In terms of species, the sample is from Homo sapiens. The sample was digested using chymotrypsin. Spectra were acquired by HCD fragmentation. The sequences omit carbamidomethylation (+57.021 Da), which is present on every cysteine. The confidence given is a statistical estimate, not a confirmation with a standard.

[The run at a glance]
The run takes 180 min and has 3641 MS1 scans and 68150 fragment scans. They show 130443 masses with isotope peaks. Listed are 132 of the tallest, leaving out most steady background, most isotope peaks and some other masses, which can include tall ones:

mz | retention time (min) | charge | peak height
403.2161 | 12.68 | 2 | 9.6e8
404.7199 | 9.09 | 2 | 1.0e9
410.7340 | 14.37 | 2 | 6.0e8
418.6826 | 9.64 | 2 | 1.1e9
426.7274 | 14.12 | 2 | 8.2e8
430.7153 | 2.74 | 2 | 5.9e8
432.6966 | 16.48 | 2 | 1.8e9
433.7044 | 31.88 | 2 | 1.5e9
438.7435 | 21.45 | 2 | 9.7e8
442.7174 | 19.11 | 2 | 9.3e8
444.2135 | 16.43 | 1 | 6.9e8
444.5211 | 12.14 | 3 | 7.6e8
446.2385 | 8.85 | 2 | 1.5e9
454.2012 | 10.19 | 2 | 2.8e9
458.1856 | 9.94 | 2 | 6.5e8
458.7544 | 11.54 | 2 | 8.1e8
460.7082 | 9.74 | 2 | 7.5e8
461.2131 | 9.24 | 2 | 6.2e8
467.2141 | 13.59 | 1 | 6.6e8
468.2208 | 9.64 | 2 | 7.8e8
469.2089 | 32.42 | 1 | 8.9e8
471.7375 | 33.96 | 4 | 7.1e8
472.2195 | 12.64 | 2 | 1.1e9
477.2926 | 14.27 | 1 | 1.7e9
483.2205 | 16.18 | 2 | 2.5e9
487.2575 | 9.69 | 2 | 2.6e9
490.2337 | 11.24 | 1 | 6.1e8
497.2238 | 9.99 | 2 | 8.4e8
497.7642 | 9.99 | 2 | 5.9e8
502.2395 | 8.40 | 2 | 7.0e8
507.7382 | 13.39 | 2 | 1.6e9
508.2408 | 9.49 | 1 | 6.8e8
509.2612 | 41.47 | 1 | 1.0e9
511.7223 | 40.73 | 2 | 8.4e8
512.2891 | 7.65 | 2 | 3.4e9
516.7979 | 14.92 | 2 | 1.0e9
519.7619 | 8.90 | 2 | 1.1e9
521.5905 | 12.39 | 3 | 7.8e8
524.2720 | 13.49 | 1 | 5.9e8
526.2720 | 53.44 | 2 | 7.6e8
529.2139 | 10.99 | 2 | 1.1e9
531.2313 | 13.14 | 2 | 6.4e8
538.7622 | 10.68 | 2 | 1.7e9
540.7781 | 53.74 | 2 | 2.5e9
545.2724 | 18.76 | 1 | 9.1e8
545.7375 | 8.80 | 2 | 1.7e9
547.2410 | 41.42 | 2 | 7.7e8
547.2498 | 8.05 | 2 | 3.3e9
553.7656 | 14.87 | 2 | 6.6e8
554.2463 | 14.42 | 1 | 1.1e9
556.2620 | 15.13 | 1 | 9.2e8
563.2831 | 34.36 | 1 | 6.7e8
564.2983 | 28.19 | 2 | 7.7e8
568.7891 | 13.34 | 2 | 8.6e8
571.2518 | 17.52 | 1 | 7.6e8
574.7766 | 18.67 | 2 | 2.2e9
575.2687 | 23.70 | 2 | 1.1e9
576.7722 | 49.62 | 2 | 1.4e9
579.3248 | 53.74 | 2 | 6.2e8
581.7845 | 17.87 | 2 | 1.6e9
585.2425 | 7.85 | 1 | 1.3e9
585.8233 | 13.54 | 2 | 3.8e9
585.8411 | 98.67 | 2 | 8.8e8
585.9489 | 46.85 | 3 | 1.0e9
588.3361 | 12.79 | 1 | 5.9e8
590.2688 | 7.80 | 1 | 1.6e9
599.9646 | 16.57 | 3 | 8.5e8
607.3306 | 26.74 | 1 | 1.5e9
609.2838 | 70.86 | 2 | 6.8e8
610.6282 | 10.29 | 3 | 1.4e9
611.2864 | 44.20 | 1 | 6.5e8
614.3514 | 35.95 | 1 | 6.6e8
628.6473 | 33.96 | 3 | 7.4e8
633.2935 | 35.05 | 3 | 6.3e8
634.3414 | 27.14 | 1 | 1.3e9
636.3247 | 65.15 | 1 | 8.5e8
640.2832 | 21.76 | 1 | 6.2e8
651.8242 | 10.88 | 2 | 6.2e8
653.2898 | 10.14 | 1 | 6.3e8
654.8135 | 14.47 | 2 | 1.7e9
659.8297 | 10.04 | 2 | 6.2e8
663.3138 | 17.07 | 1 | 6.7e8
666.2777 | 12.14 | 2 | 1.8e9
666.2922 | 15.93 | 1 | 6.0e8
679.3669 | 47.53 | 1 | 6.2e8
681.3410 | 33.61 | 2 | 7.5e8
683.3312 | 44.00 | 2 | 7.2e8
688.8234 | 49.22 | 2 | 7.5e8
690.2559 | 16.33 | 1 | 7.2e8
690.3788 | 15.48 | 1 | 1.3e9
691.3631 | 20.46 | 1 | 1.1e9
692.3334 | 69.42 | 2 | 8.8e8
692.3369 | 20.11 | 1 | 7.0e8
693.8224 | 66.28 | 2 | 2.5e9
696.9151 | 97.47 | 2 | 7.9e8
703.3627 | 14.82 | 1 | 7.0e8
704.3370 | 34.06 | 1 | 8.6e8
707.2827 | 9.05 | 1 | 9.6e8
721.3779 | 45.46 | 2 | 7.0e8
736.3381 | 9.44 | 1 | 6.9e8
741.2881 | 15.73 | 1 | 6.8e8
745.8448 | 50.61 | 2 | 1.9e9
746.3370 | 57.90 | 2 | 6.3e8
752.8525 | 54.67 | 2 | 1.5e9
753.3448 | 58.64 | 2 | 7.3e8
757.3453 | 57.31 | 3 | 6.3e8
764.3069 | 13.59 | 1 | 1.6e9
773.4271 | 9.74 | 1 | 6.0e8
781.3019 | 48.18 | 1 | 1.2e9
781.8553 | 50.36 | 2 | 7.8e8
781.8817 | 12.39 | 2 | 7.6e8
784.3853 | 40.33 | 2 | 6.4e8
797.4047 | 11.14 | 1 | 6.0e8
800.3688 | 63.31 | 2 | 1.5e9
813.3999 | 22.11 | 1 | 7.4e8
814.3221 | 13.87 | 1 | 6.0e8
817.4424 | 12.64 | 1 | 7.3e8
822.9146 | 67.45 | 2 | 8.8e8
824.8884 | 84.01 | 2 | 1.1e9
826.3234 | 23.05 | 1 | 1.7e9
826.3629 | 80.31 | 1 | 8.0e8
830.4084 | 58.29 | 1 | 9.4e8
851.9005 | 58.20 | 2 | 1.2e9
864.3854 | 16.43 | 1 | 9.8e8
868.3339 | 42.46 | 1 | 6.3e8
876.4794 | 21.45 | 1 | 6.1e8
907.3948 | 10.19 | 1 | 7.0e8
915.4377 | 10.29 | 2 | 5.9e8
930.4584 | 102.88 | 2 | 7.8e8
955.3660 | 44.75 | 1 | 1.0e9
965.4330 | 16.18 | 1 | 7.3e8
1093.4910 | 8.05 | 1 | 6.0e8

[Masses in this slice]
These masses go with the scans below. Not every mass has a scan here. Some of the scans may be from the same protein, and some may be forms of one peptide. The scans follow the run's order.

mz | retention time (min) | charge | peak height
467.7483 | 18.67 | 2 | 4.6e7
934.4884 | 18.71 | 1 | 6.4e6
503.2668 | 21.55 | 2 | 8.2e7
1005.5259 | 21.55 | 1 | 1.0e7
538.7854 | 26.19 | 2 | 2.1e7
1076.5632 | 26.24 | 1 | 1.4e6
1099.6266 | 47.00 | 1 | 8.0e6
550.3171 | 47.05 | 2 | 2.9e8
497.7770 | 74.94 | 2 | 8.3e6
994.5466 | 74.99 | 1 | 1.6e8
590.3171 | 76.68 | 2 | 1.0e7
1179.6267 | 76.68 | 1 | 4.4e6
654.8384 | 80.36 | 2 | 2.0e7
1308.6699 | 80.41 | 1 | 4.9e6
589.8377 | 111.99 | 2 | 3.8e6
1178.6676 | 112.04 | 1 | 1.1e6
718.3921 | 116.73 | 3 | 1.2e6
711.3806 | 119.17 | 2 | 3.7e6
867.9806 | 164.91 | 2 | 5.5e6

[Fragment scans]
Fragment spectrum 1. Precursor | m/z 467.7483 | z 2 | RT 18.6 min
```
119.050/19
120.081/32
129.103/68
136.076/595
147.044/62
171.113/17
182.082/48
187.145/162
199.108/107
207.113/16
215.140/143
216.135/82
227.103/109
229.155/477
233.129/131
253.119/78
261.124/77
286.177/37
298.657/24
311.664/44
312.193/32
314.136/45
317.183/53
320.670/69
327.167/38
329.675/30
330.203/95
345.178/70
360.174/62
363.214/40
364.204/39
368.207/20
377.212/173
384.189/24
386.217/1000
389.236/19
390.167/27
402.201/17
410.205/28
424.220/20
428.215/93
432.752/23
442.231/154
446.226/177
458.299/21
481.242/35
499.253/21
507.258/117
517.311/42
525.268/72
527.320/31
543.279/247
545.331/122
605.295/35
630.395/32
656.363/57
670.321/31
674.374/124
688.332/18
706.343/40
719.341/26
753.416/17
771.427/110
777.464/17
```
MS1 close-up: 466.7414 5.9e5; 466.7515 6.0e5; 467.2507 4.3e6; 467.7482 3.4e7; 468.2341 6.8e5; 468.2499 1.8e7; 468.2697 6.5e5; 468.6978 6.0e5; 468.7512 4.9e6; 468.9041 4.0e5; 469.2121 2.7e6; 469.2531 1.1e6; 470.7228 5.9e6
Fragment ions:
- 229.16: y2
- 330.20: y3
- 458.30: y4
- 545.33: y5
- 674.37: y6
- 771.43: y7
- 386.22: y7^2
- 261.12: b2
- 390.17: b3
- 605.30: b5
- 706.34: b6
- 402.20: b7^2
- 312.19: y3-H2O
- 527.32: y5-H2O
- 656.36: y6-H2O
- 753.42: y7-H2O
- 377.21: y7-H2O^2
- 688.33: b6-H2O
- 233.13: a2
- 171.11: internal TP-CO
- 199.11: internal TP
- 216.14: internal SK
- 227.10: internal PE
- 314.14: internal PES
- 317.18: internal SKT
- 327.17: internal ESK-H2O
- 345.18: internal ESK
- 442.23: internal PESK
- 446.23: internal ESKT
- 543.28: internal PESKT
- 136.08: Imm-Y
ID: YPESKTPL
Match probability: 99%

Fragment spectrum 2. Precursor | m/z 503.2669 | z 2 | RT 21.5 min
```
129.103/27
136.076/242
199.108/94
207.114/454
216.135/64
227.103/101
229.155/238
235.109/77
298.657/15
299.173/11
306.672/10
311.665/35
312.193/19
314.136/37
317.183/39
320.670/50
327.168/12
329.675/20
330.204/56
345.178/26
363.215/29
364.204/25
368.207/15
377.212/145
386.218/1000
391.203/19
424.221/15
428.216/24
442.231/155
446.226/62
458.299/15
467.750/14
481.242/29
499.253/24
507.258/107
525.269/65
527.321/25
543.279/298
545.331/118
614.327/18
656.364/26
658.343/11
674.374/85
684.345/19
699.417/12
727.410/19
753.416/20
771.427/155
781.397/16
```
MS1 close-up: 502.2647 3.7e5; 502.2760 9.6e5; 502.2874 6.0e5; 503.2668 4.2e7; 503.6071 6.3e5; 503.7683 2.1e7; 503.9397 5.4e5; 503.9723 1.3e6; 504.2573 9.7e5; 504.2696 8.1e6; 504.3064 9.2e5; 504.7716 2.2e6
Compared with scan 1, this peptide measures about 71.04 Da heavier. The peaks in common include that scan's y2, y3, y4, y5, y6, y7 and y7^2.
Fragment ions:
- 229.16: y2
- 330.20: y3
- 458.30: y4
- 545.33: y5
- 674.37: y6
- 771.43: y7
- 386.22: y7^2
- 467.75: y8^2
- 235.11: b2
- 312.19: y3-H2O
- 527.32: y5-H2O
- 656.36: y6-H2O
- 753.42: y7-H2O
- 377.21: y7-H2O^2
- 207.11: a2
- 199.11: internal TP
- 216.14: internal SK
- 227.10: internal PE
- 299.17: internal SKT-H2O
- 314.14: internal PES
- 317.18: internal SKT
- 327.17: internal ESK-H2O
- 345.18: internal ESK
- 442.23: internal PESK
- 446.23: internal ESKT
- 543.28: internal PESKT
- 136.08: Imm-Y
ID: AYPESKTPL
Match probability: 99%

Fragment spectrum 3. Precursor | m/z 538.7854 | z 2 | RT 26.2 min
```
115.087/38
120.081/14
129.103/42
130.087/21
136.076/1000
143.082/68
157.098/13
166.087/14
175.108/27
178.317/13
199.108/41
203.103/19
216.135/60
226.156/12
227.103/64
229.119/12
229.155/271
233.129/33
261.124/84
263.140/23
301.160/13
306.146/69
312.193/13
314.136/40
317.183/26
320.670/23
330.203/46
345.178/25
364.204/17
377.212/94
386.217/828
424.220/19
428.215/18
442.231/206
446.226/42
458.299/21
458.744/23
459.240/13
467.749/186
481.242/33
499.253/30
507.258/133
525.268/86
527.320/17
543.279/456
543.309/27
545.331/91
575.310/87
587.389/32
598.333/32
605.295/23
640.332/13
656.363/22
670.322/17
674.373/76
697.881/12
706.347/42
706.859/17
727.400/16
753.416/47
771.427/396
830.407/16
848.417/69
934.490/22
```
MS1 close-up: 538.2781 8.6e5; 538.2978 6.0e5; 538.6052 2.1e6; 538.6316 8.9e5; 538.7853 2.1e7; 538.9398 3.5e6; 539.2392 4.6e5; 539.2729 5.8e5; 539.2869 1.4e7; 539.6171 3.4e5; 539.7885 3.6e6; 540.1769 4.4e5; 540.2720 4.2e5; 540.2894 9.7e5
Relative to scan 2, the neutral mass is about 71.04 Da heavier. The peaks in common include scan 2's y2, y3, y4, y5, y6, y7, y7^2 and y8^2. Moved by the same mass: that scan's b2 to 306.15 (b3 here).
Fragment ions:
- 229.16: y2
- 330.20: y3
- 458.30: y4
- 545.33: y5
- 674.37: y6
- 771.43: y7
- 386.22: y7^2
- 934.49: y8
- 467.75: y8^2
- 143.08: b2
- 306.15: b3
- 848.42: b8
- 312.19: y3-H2O
- 527.32: y5-H2O
- 656.36: y6-H2O
- 753.42: y7-H2O
- 377.21: y7-H2O^2
- 458.74: y8-H2O^2
- 459.24: y8-NH3^2
- 830.41: b8-H2O
- 115.09: a2
- 199.11: internal TP
- 216.14: internal SK
- 227.10: internal PE
- 233.13: internal YP-CO
- 261.12: internal YP
- 314.14: internal PES
- 317.18: internal SKT
- 345.18: internal ESK
- 442.23: internal PESK
- 446.23: internal ESKT
- 543.28: internal PESKT
- 640.33: internal PESKTP
- 136.08: Imm-Y
ID: AAYPESKTPL
Match probability: 99%

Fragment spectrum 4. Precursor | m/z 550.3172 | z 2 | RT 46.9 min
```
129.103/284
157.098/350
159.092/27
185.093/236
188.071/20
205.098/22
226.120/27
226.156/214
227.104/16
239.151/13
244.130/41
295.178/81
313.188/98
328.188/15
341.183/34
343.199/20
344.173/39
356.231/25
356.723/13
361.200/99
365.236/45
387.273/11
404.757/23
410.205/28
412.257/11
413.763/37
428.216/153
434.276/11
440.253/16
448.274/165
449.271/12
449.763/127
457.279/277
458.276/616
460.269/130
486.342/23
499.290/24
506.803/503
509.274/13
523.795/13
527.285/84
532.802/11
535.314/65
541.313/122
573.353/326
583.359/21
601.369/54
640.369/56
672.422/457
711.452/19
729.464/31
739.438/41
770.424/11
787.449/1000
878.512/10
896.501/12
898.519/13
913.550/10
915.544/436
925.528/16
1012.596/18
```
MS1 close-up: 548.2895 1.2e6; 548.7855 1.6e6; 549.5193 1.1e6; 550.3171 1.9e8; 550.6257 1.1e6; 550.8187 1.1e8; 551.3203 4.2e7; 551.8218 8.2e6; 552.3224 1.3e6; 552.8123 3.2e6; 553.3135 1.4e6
Fragment ions:
- 205.10: y1
- 361.20: y2
- 460.27: y3
- 573.35: y4
- 672.42: y5
- 787.45: y6
- 915.54: y7
- 458.28: y7^2
- 1012.60: y8
- 506.80: y8^2
- 185.09: b2
- 313.19: b3
- 428.22: b4
- 527.29: b5
- 640.37: b6
- 739.44: b7
- 448.27: b8^2
- 344.17: y2-NH3
- 770.42: y6-NH3
- 898.52: y7-NH3
- 449.27: y7-H2O^2
- 449.76: y7-NH3^2
- 295.18: b3-H2O
- 410.21: b4-H2O
- 509.27: b5-H2O
- 878.51: b8-NH3
- 157.10: a2
- 499.29: a5
- 541.31: p-H2O^2
- 226.16: internal PK
- 244.13: internal KD
- 328.19: internal DVL
- 341.18: internal PKD
- 343.20: internal KDV
- 440.25: internal PKDV
- 159.09: Imm-W
ID: SPKDVLVRW
Match probability: 99%

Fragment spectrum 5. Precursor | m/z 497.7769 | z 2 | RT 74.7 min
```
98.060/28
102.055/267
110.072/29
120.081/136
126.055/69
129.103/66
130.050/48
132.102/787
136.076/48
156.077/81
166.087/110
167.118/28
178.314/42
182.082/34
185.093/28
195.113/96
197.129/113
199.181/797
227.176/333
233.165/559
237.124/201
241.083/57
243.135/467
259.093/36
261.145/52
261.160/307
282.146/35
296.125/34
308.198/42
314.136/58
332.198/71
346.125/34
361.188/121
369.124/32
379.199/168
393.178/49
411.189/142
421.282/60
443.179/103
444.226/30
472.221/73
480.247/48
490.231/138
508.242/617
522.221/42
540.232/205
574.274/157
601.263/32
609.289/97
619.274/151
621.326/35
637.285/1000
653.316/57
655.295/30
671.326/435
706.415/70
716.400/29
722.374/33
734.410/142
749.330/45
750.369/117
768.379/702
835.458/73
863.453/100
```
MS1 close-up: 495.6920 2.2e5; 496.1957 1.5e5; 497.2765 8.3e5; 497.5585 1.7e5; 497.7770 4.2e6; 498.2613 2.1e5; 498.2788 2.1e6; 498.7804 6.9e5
Fragment ions:
- 132.10: y1
- 261.15: y2
- 574.27: y5
- 671.33: y6
- 768.38: y7
- 227.18: b2
- 421.28: b4
- 734.41: b7
- 863.45: b8
- 243.14: y2-H2O
- 653.32: y6-H2O
- 750.37: y7-H2O
- 716.40: b7-H2O
- 199.18: a2
- 706.42: a7
- 835.46: a8
- 167.12: internal PP-CO
- 185.09: internal PS
- 195.11: internal PP
- 241.08: internal EE-H2O
- 259.09: internal EE
- 282.15: internal PPS
- 296.13: internal PSE-H2O
- 308.20: internal LPP
- 314.14: internal PSE
- 346.13: internal SEE
- 379.20: internal PPPS
- 411.19: internal PPSE
- 443.18: internal PSEE
- 508.24: internal PPPSE
- 540.23: internal PPSEE
- 637.29: internal PPPSEE
- 102.06: Imm-E
ID: LLPPPSEEL
Match probability: 99%

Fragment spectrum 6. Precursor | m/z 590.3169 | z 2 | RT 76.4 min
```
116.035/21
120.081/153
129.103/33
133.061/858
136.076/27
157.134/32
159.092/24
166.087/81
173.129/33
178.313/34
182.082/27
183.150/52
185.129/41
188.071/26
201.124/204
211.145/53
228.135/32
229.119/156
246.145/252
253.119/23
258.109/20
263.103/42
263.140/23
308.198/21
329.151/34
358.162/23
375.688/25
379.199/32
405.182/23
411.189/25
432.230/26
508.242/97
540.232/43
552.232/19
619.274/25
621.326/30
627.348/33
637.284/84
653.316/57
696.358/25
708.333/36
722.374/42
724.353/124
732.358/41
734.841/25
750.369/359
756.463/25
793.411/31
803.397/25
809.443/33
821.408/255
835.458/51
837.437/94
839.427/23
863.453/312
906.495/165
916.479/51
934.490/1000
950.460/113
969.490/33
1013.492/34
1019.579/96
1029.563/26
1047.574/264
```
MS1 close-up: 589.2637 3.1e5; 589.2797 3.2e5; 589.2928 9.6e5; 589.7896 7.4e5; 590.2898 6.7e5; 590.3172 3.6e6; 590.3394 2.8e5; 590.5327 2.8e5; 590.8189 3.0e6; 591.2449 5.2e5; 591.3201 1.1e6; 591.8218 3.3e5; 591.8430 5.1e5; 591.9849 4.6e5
Fragment ions:
- 133.06: y1
- 246.15: y2
- 969.49: y9
- 211.15: b2
- 308.20: b3
- 621.33: b6
- 750.37: b7
- 863.45: b8
- 934.49: b9
- 1047.57: b10
- 116.04: y1-NH3
- 228.14: y2-H2O
- 229.12: y2-NH3
- 732.36: b7-H2O
- 916.48: b9-H2O
- 1029.56: b10-H2O
- 183.15: a2
- 722.37: a7
- 835.46: a8
- 906.50: a9
- 1019.58: a10
- 157.13: internal LA-CO
- 185.13: internal LA
- 379.20: internal PPPS
- 411.19: internal PPSE
- 508.24: internal PPPSE
- 540.23: internal PPSEE
- 637.28: internal PPPSEE
- 653.32: internal PPSEEL
ID: LPPPSEELALN
Match probability: 98%

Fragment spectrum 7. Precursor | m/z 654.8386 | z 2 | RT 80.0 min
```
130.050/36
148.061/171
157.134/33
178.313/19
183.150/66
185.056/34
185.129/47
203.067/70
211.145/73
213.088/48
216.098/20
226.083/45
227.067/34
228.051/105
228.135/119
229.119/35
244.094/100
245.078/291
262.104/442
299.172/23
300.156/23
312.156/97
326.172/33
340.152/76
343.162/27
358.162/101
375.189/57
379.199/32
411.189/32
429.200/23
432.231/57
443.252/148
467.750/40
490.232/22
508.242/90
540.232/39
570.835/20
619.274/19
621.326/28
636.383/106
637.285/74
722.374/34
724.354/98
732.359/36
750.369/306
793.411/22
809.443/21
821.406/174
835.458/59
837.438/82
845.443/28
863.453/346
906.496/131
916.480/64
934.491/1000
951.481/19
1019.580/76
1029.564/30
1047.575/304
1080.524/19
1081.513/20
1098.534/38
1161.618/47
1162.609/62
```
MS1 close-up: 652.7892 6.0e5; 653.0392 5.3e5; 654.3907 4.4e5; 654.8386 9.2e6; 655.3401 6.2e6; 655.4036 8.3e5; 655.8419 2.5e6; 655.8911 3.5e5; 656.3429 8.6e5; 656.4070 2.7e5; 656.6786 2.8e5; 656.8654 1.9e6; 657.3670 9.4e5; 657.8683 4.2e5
Relative to scan 6, the neutral mass is about 129.04 Da heavier. Shared peaks include scan 6's b2, b6, b7, b8, b9 and b10. Moved by the same mass: scan 6's y1 to 262.10 (y2 here), y2 to 375.19 (y3 here), y9 to 1098.53 (y10 here).
Fragment ions:
- 148.06: y1
- 262.10: y2
- 375.19: y3
- 1098.53: y10
- 211.15: b2
- 621.33: b6
- 750.37: b7
- 863.45: b8
- 934.49: b9
- 1047.58: b10
- 1161.62: b11
- 130.05: y1-H2O
- 244.09: y2-H2O
- 245.08: y2-NH3
- 358.16: y3-NH3
- 429.20: y4-NH3
- 1080.52: y10-H2O
- 1081.51: y10-NH3
- 732.36: b7-H2O
- 845.44: b8-H2O
- 916.48: b9-H2O
- 1029.56: b10-H2O
- 183.15: a2
- 722.37: a7
- 835.46: a8
- 906.50: a9
- 1019.58: a10
- 157.13: internal LA-CO
- 185.13: internal LA
- 228.14: internal LN
- 299.17: internal ALN
- 379.20: internal PPPS
- 411.19: internal PPSE
- 508.24: internal PPPSE
- 540.23: internal PPSEE
- 637.29: internal PPPSEE
ID: LPPPSEELALNE
Match probability: 98%

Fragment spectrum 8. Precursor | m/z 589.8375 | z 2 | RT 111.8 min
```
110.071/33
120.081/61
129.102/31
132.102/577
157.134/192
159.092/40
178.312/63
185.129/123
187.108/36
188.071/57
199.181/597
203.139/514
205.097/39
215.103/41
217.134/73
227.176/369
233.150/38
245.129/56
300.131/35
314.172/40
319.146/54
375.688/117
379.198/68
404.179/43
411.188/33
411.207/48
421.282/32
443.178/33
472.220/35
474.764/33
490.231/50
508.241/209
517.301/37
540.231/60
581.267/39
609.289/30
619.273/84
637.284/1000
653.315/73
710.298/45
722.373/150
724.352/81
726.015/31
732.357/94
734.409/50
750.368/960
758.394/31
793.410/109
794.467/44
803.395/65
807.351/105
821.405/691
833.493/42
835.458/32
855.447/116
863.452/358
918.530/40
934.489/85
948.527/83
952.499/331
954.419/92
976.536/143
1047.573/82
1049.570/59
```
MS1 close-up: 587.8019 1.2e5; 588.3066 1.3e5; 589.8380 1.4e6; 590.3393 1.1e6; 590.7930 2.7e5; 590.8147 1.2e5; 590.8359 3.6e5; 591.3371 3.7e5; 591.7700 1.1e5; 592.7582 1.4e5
Compared with scan 5, the neutral mass is about 184.12 Da heavier. Recurring here: scan 5's b2, b4, b7, b8 and y1. Moved by the same mass: that scan's y5 to 758.39 (y7 here), y6 to 855.45 (y8 here), y7 to 952.50 (y9 here).
Fragment ions:
- 132.10: y1
- 203.14: y2
- 758.39: y7
- 855.45: y8
- 952.50: y9
- 227.18: b2
- 421.28: b4
- 734.41: b7
- 863.45: b8
- 976.54: b9
- 1047.57: b10
- 185.13: y2-H2O
- 934.49: y9-H2O
- 199.18: a2
- 835.46: a8
- 314.17: internal ELA
- 379.20: internal PPPS
- 411.19: internal PPSE
- 443.18: internal PSEE
- 508.24: internal PPPSE
- 540.23: internal PPSEE
- 637.28: internal PPPSEE
- 653.32: internal PPSEEL
ID: LLPPPSEELAL
Match probability: 99%

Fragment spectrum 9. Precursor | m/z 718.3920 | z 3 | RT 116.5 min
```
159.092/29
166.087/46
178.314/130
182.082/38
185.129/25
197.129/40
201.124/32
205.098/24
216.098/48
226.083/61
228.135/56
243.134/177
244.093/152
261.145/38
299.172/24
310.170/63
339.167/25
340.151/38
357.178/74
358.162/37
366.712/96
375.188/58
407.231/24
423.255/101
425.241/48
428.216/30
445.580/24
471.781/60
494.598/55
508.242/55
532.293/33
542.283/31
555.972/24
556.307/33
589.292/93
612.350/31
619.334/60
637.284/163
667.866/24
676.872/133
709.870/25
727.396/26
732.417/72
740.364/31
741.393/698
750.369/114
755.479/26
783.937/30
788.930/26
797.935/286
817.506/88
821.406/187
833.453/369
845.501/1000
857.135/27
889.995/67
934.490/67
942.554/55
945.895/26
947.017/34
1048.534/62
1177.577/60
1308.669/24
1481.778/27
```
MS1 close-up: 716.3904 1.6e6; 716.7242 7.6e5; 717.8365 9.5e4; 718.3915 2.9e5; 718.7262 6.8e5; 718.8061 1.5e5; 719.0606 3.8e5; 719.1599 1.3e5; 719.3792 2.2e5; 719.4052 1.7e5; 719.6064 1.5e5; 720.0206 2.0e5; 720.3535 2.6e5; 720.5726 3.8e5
Fragment ions:
- 261.15: y2
- 375.19: y3
- 1308.67: y12
- 619.33: b5
- 310.17: b5^2
- 732.42: b6
- 366.71: b6^2
- 845.50: b7
- 423.26: b7^2
- 942.55: b8
- 471.78: b8^2
- 612.35: b11^2
- 676.87: b12^2
- 1481.78: b13
- 741.39: b13^2
- 797.94: b14^2
- 833.45: b15^2
- 890.00: b16^2
- 947.02: b17^2
- 243.13: y2-H2O
- 357.18: y3-H2O
- 358.16: y3-NH3
- 542.28: y5-NH3
- 667.87: b12-H2O^2
- 788.93: b14-H2O^2
- 817.51: a7
- 185.13: internal LA
- 216.10: internal NE-CO
- 226.08: internal NE-H2O
- 228.14: internal LN
- 244.09: internal NE
- 299.17: internal ALN
- 428.22: internal ALNE
- 508.24: internal PPPSE
- 637.28: internal PPPSEE
ID: RPEVHLLPPPSEELALNEL
Match probability: 99%

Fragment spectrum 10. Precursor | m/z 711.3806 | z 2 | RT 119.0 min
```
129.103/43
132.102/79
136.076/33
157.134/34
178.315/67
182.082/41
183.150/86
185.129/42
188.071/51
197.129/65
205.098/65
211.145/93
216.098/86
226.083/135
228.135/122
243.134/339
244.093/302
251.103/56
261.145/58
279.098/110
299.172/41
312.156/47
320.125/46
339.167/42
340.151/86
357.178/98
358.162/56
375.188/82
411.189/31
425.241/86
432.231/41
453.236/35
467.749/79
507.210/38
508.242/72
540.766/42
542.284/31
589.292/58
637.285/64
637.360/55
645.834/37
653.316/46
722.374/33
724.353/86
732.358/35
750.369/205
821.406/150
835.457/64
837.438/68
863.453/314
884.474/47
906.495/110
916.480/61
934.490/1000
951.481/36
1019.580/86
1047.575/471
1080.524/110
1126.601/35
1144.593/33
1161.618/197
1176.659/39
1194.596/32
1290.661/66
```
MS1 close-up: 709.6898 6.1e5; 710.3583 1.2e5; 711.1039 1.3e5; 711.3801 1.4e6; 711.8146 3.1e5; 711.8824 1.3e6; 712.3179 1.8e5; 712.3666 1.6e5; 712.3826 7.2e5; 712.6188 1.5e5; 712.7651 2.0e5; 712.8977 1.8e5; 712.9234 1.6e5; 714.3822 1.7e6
Relative to scan 7, the neutral mass is about 113.08 Da heavier. The peaks in common include scan 7's b2, b7, b8, b9, b10 and b11. Shifted by that mass: that scan's y1 to 261.15 (y2 here), y2 to 375.19 (y3 here).
Fragment ions:
- 132.10: y1
- 261.15: y2
- 375.19: y3
- 211.15: b2
- 750.37: b7
- 863.45: b8
- 934.49: b9
- 1047.58: b10
- 1161.62: b11
- 1290.66: b12
- 243.13: y2-H2O
- 357.18: y3-H2O
- 358.16: y3-NH3
- 542.28: y5-NH3
- 1194.60: y11-NH3
- 732.36: b7-H2O
- 916.48: b9-H2O
- 1144.59: b11-NH3
- 183.15: a2
- 722.37: a7
- 835.46: a8
- 906.50: a9
- 1019.58: a10
- 157.13: internal LA-CO
- 185.13: internal LA
- 216.10: internal NE-CO
- 226.08: internal NE-H2O
- 228.14: internal LN
- 244.09: internal NE
- 299.17: internal ALN
- 411.19: internal PPSE
- 508.24: internal PPPSE
- 637.29: internal PPPSEE
- 653.32: internal PPSEEL
ID: LPPPSEELALNEL
Match probability: 98%

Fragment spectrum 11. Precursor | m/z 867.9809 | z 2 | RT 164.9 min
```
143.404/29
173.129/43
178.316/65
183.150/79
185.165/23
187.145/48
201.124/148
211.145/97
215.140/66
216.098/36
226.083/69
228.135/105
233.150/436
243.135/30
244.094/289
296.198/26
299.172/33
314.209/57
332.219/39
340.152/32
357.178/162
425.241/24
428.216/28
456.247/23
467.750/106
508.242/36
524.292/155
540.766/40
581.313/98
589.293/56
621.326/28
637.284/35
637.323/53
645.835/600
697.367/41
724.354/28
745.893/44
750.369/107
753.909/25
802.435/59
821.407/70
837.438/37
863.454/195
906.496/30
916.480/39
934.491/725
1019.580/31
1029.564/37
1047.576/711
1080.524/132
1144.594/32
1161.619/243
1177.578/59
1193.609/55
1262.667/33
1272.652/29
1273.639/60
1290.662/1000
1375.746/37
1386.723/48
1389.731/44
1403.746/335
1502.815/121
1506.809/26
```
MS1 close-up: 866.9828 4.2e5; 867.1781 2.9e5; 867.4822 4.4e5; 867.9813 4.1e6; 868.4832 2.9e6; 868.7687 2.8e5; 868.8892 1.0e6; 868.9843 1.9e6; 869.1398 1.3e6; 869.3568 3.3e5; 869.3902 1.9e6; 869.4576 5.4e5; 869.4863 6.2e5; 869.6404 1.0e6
Compared with scan 10, this peptide measures about 313.20 Da heavier. The peaks in common include that scan's b2, b7, b8, b9, b10, b11 and b12.
Fragment ions:
- 233.15: y2
- 332.22: y3
- 211.15: b2
- 621.33: b6
- 750.37: b7
- 863.45: b8
- 934.49: b9
- 1047.58: b10
- 1161.62: b11
- 1290.66: b12
- 1403.75: b13
- 1502.82: b14
- 215.14: y2-H2O
- 314.21: y3-H2O
- 1506.81: y14-H2O
- 916.48: b9-H2O
- 1029.56: b10-H2O
- 1144.59: b11-NH3
- 1272.65: b12-H2O
- 1273.64: b12-NH3
- 1386.72: b13-NH3
- 183.15: a2
- 906.50: a9
- 1019.58: a10
- 1262.67: a12
- 1375.75: a13
- 173.13: internal VT-CO
- 201.12: internal VT
- 216.10: internal NE-CO
- 226.08: internal NE-H2O
- 228.14: internal LN
- 243.14: internal EL
- 244.09: internal NE
- 299.17: internal ALN
- 357.18: internal LNE
- 428.22: internal ALNE
- 456.25: internal NELV
- 508.24: internal PPPSE
- 637.28: internal PPPSEE
ID: LPPPSEELALNELVTL
Match probability: 90%
Also possible: PLPPSEELALNELVTL - 10%

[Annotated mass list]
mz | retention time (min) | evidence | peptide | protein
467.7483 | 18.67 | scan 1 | YPESKTPL | IGHA1
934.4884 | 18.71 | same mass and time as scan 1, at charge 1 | YPESKTPL | IGHA1
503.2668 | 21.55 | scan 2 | AYPESKTPL | IGHA1
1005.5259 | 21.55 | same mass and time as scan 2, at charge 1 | AYPESKTPL | IGHA1
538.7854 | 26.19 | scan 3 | AAYPESKTPL | IGHA1
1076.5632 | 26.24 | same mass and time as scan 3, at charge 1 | AAYPESKTPL | IGHA1
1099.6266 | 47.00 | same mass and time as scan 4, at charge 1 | SPKDVLVRW | IGHA1 (or a close relative)
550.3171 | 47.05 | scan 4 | SPKDVLVRW | IGHA1 (or a close relative)
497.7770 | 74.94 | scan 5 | LLPPPSEEL | IGHA1 (or a close relative)
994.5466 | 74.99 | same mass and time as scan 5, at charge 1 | LLPPPSEEL | IGHA1 (or a close relative)
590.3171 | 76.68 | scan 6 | LPPPSEELALN | IGHA1 (or a close relative)
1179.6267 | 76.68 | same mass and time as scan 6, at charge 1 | LPPPSEELALN | IGHA1 (or a close relative)
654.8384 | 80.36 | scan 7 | LPPPSEELALNE | IGHA1 (or a close relative)
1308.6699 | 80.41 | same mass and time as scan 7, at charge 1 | LPPPSEELALNE | IGHA1 (or a close relative)
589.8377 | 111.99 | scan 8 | LLPPPSEELAL | IGHA1 (or a close relative)
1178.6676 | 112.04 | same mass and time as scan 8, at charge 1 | LLPPPSEELAL | IGHA1 (or a close relative)
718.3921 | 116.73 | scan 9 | RPEVHLLPPPSEELALNEL | IGHA1 (or a close relative)
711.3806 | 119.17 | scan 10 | LPPPSEELALNEL | IGHA1 (or a close relative)
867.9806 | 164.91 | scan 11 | LPPPSEELALNELVTL | IGHA1 (or a close relative)

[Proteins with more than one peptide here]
- Scans 1, 2, 3, 4, 5, 6, 7, 8, 9, 10 and 11: 11 peptides of Immunoglobulin heavy constant alpha 1 (IGHA1, P01876). These scans cover residues 206-215, 227-248 and 256-264 of its 398 residues. 8 of the peptides could also come from a close relative.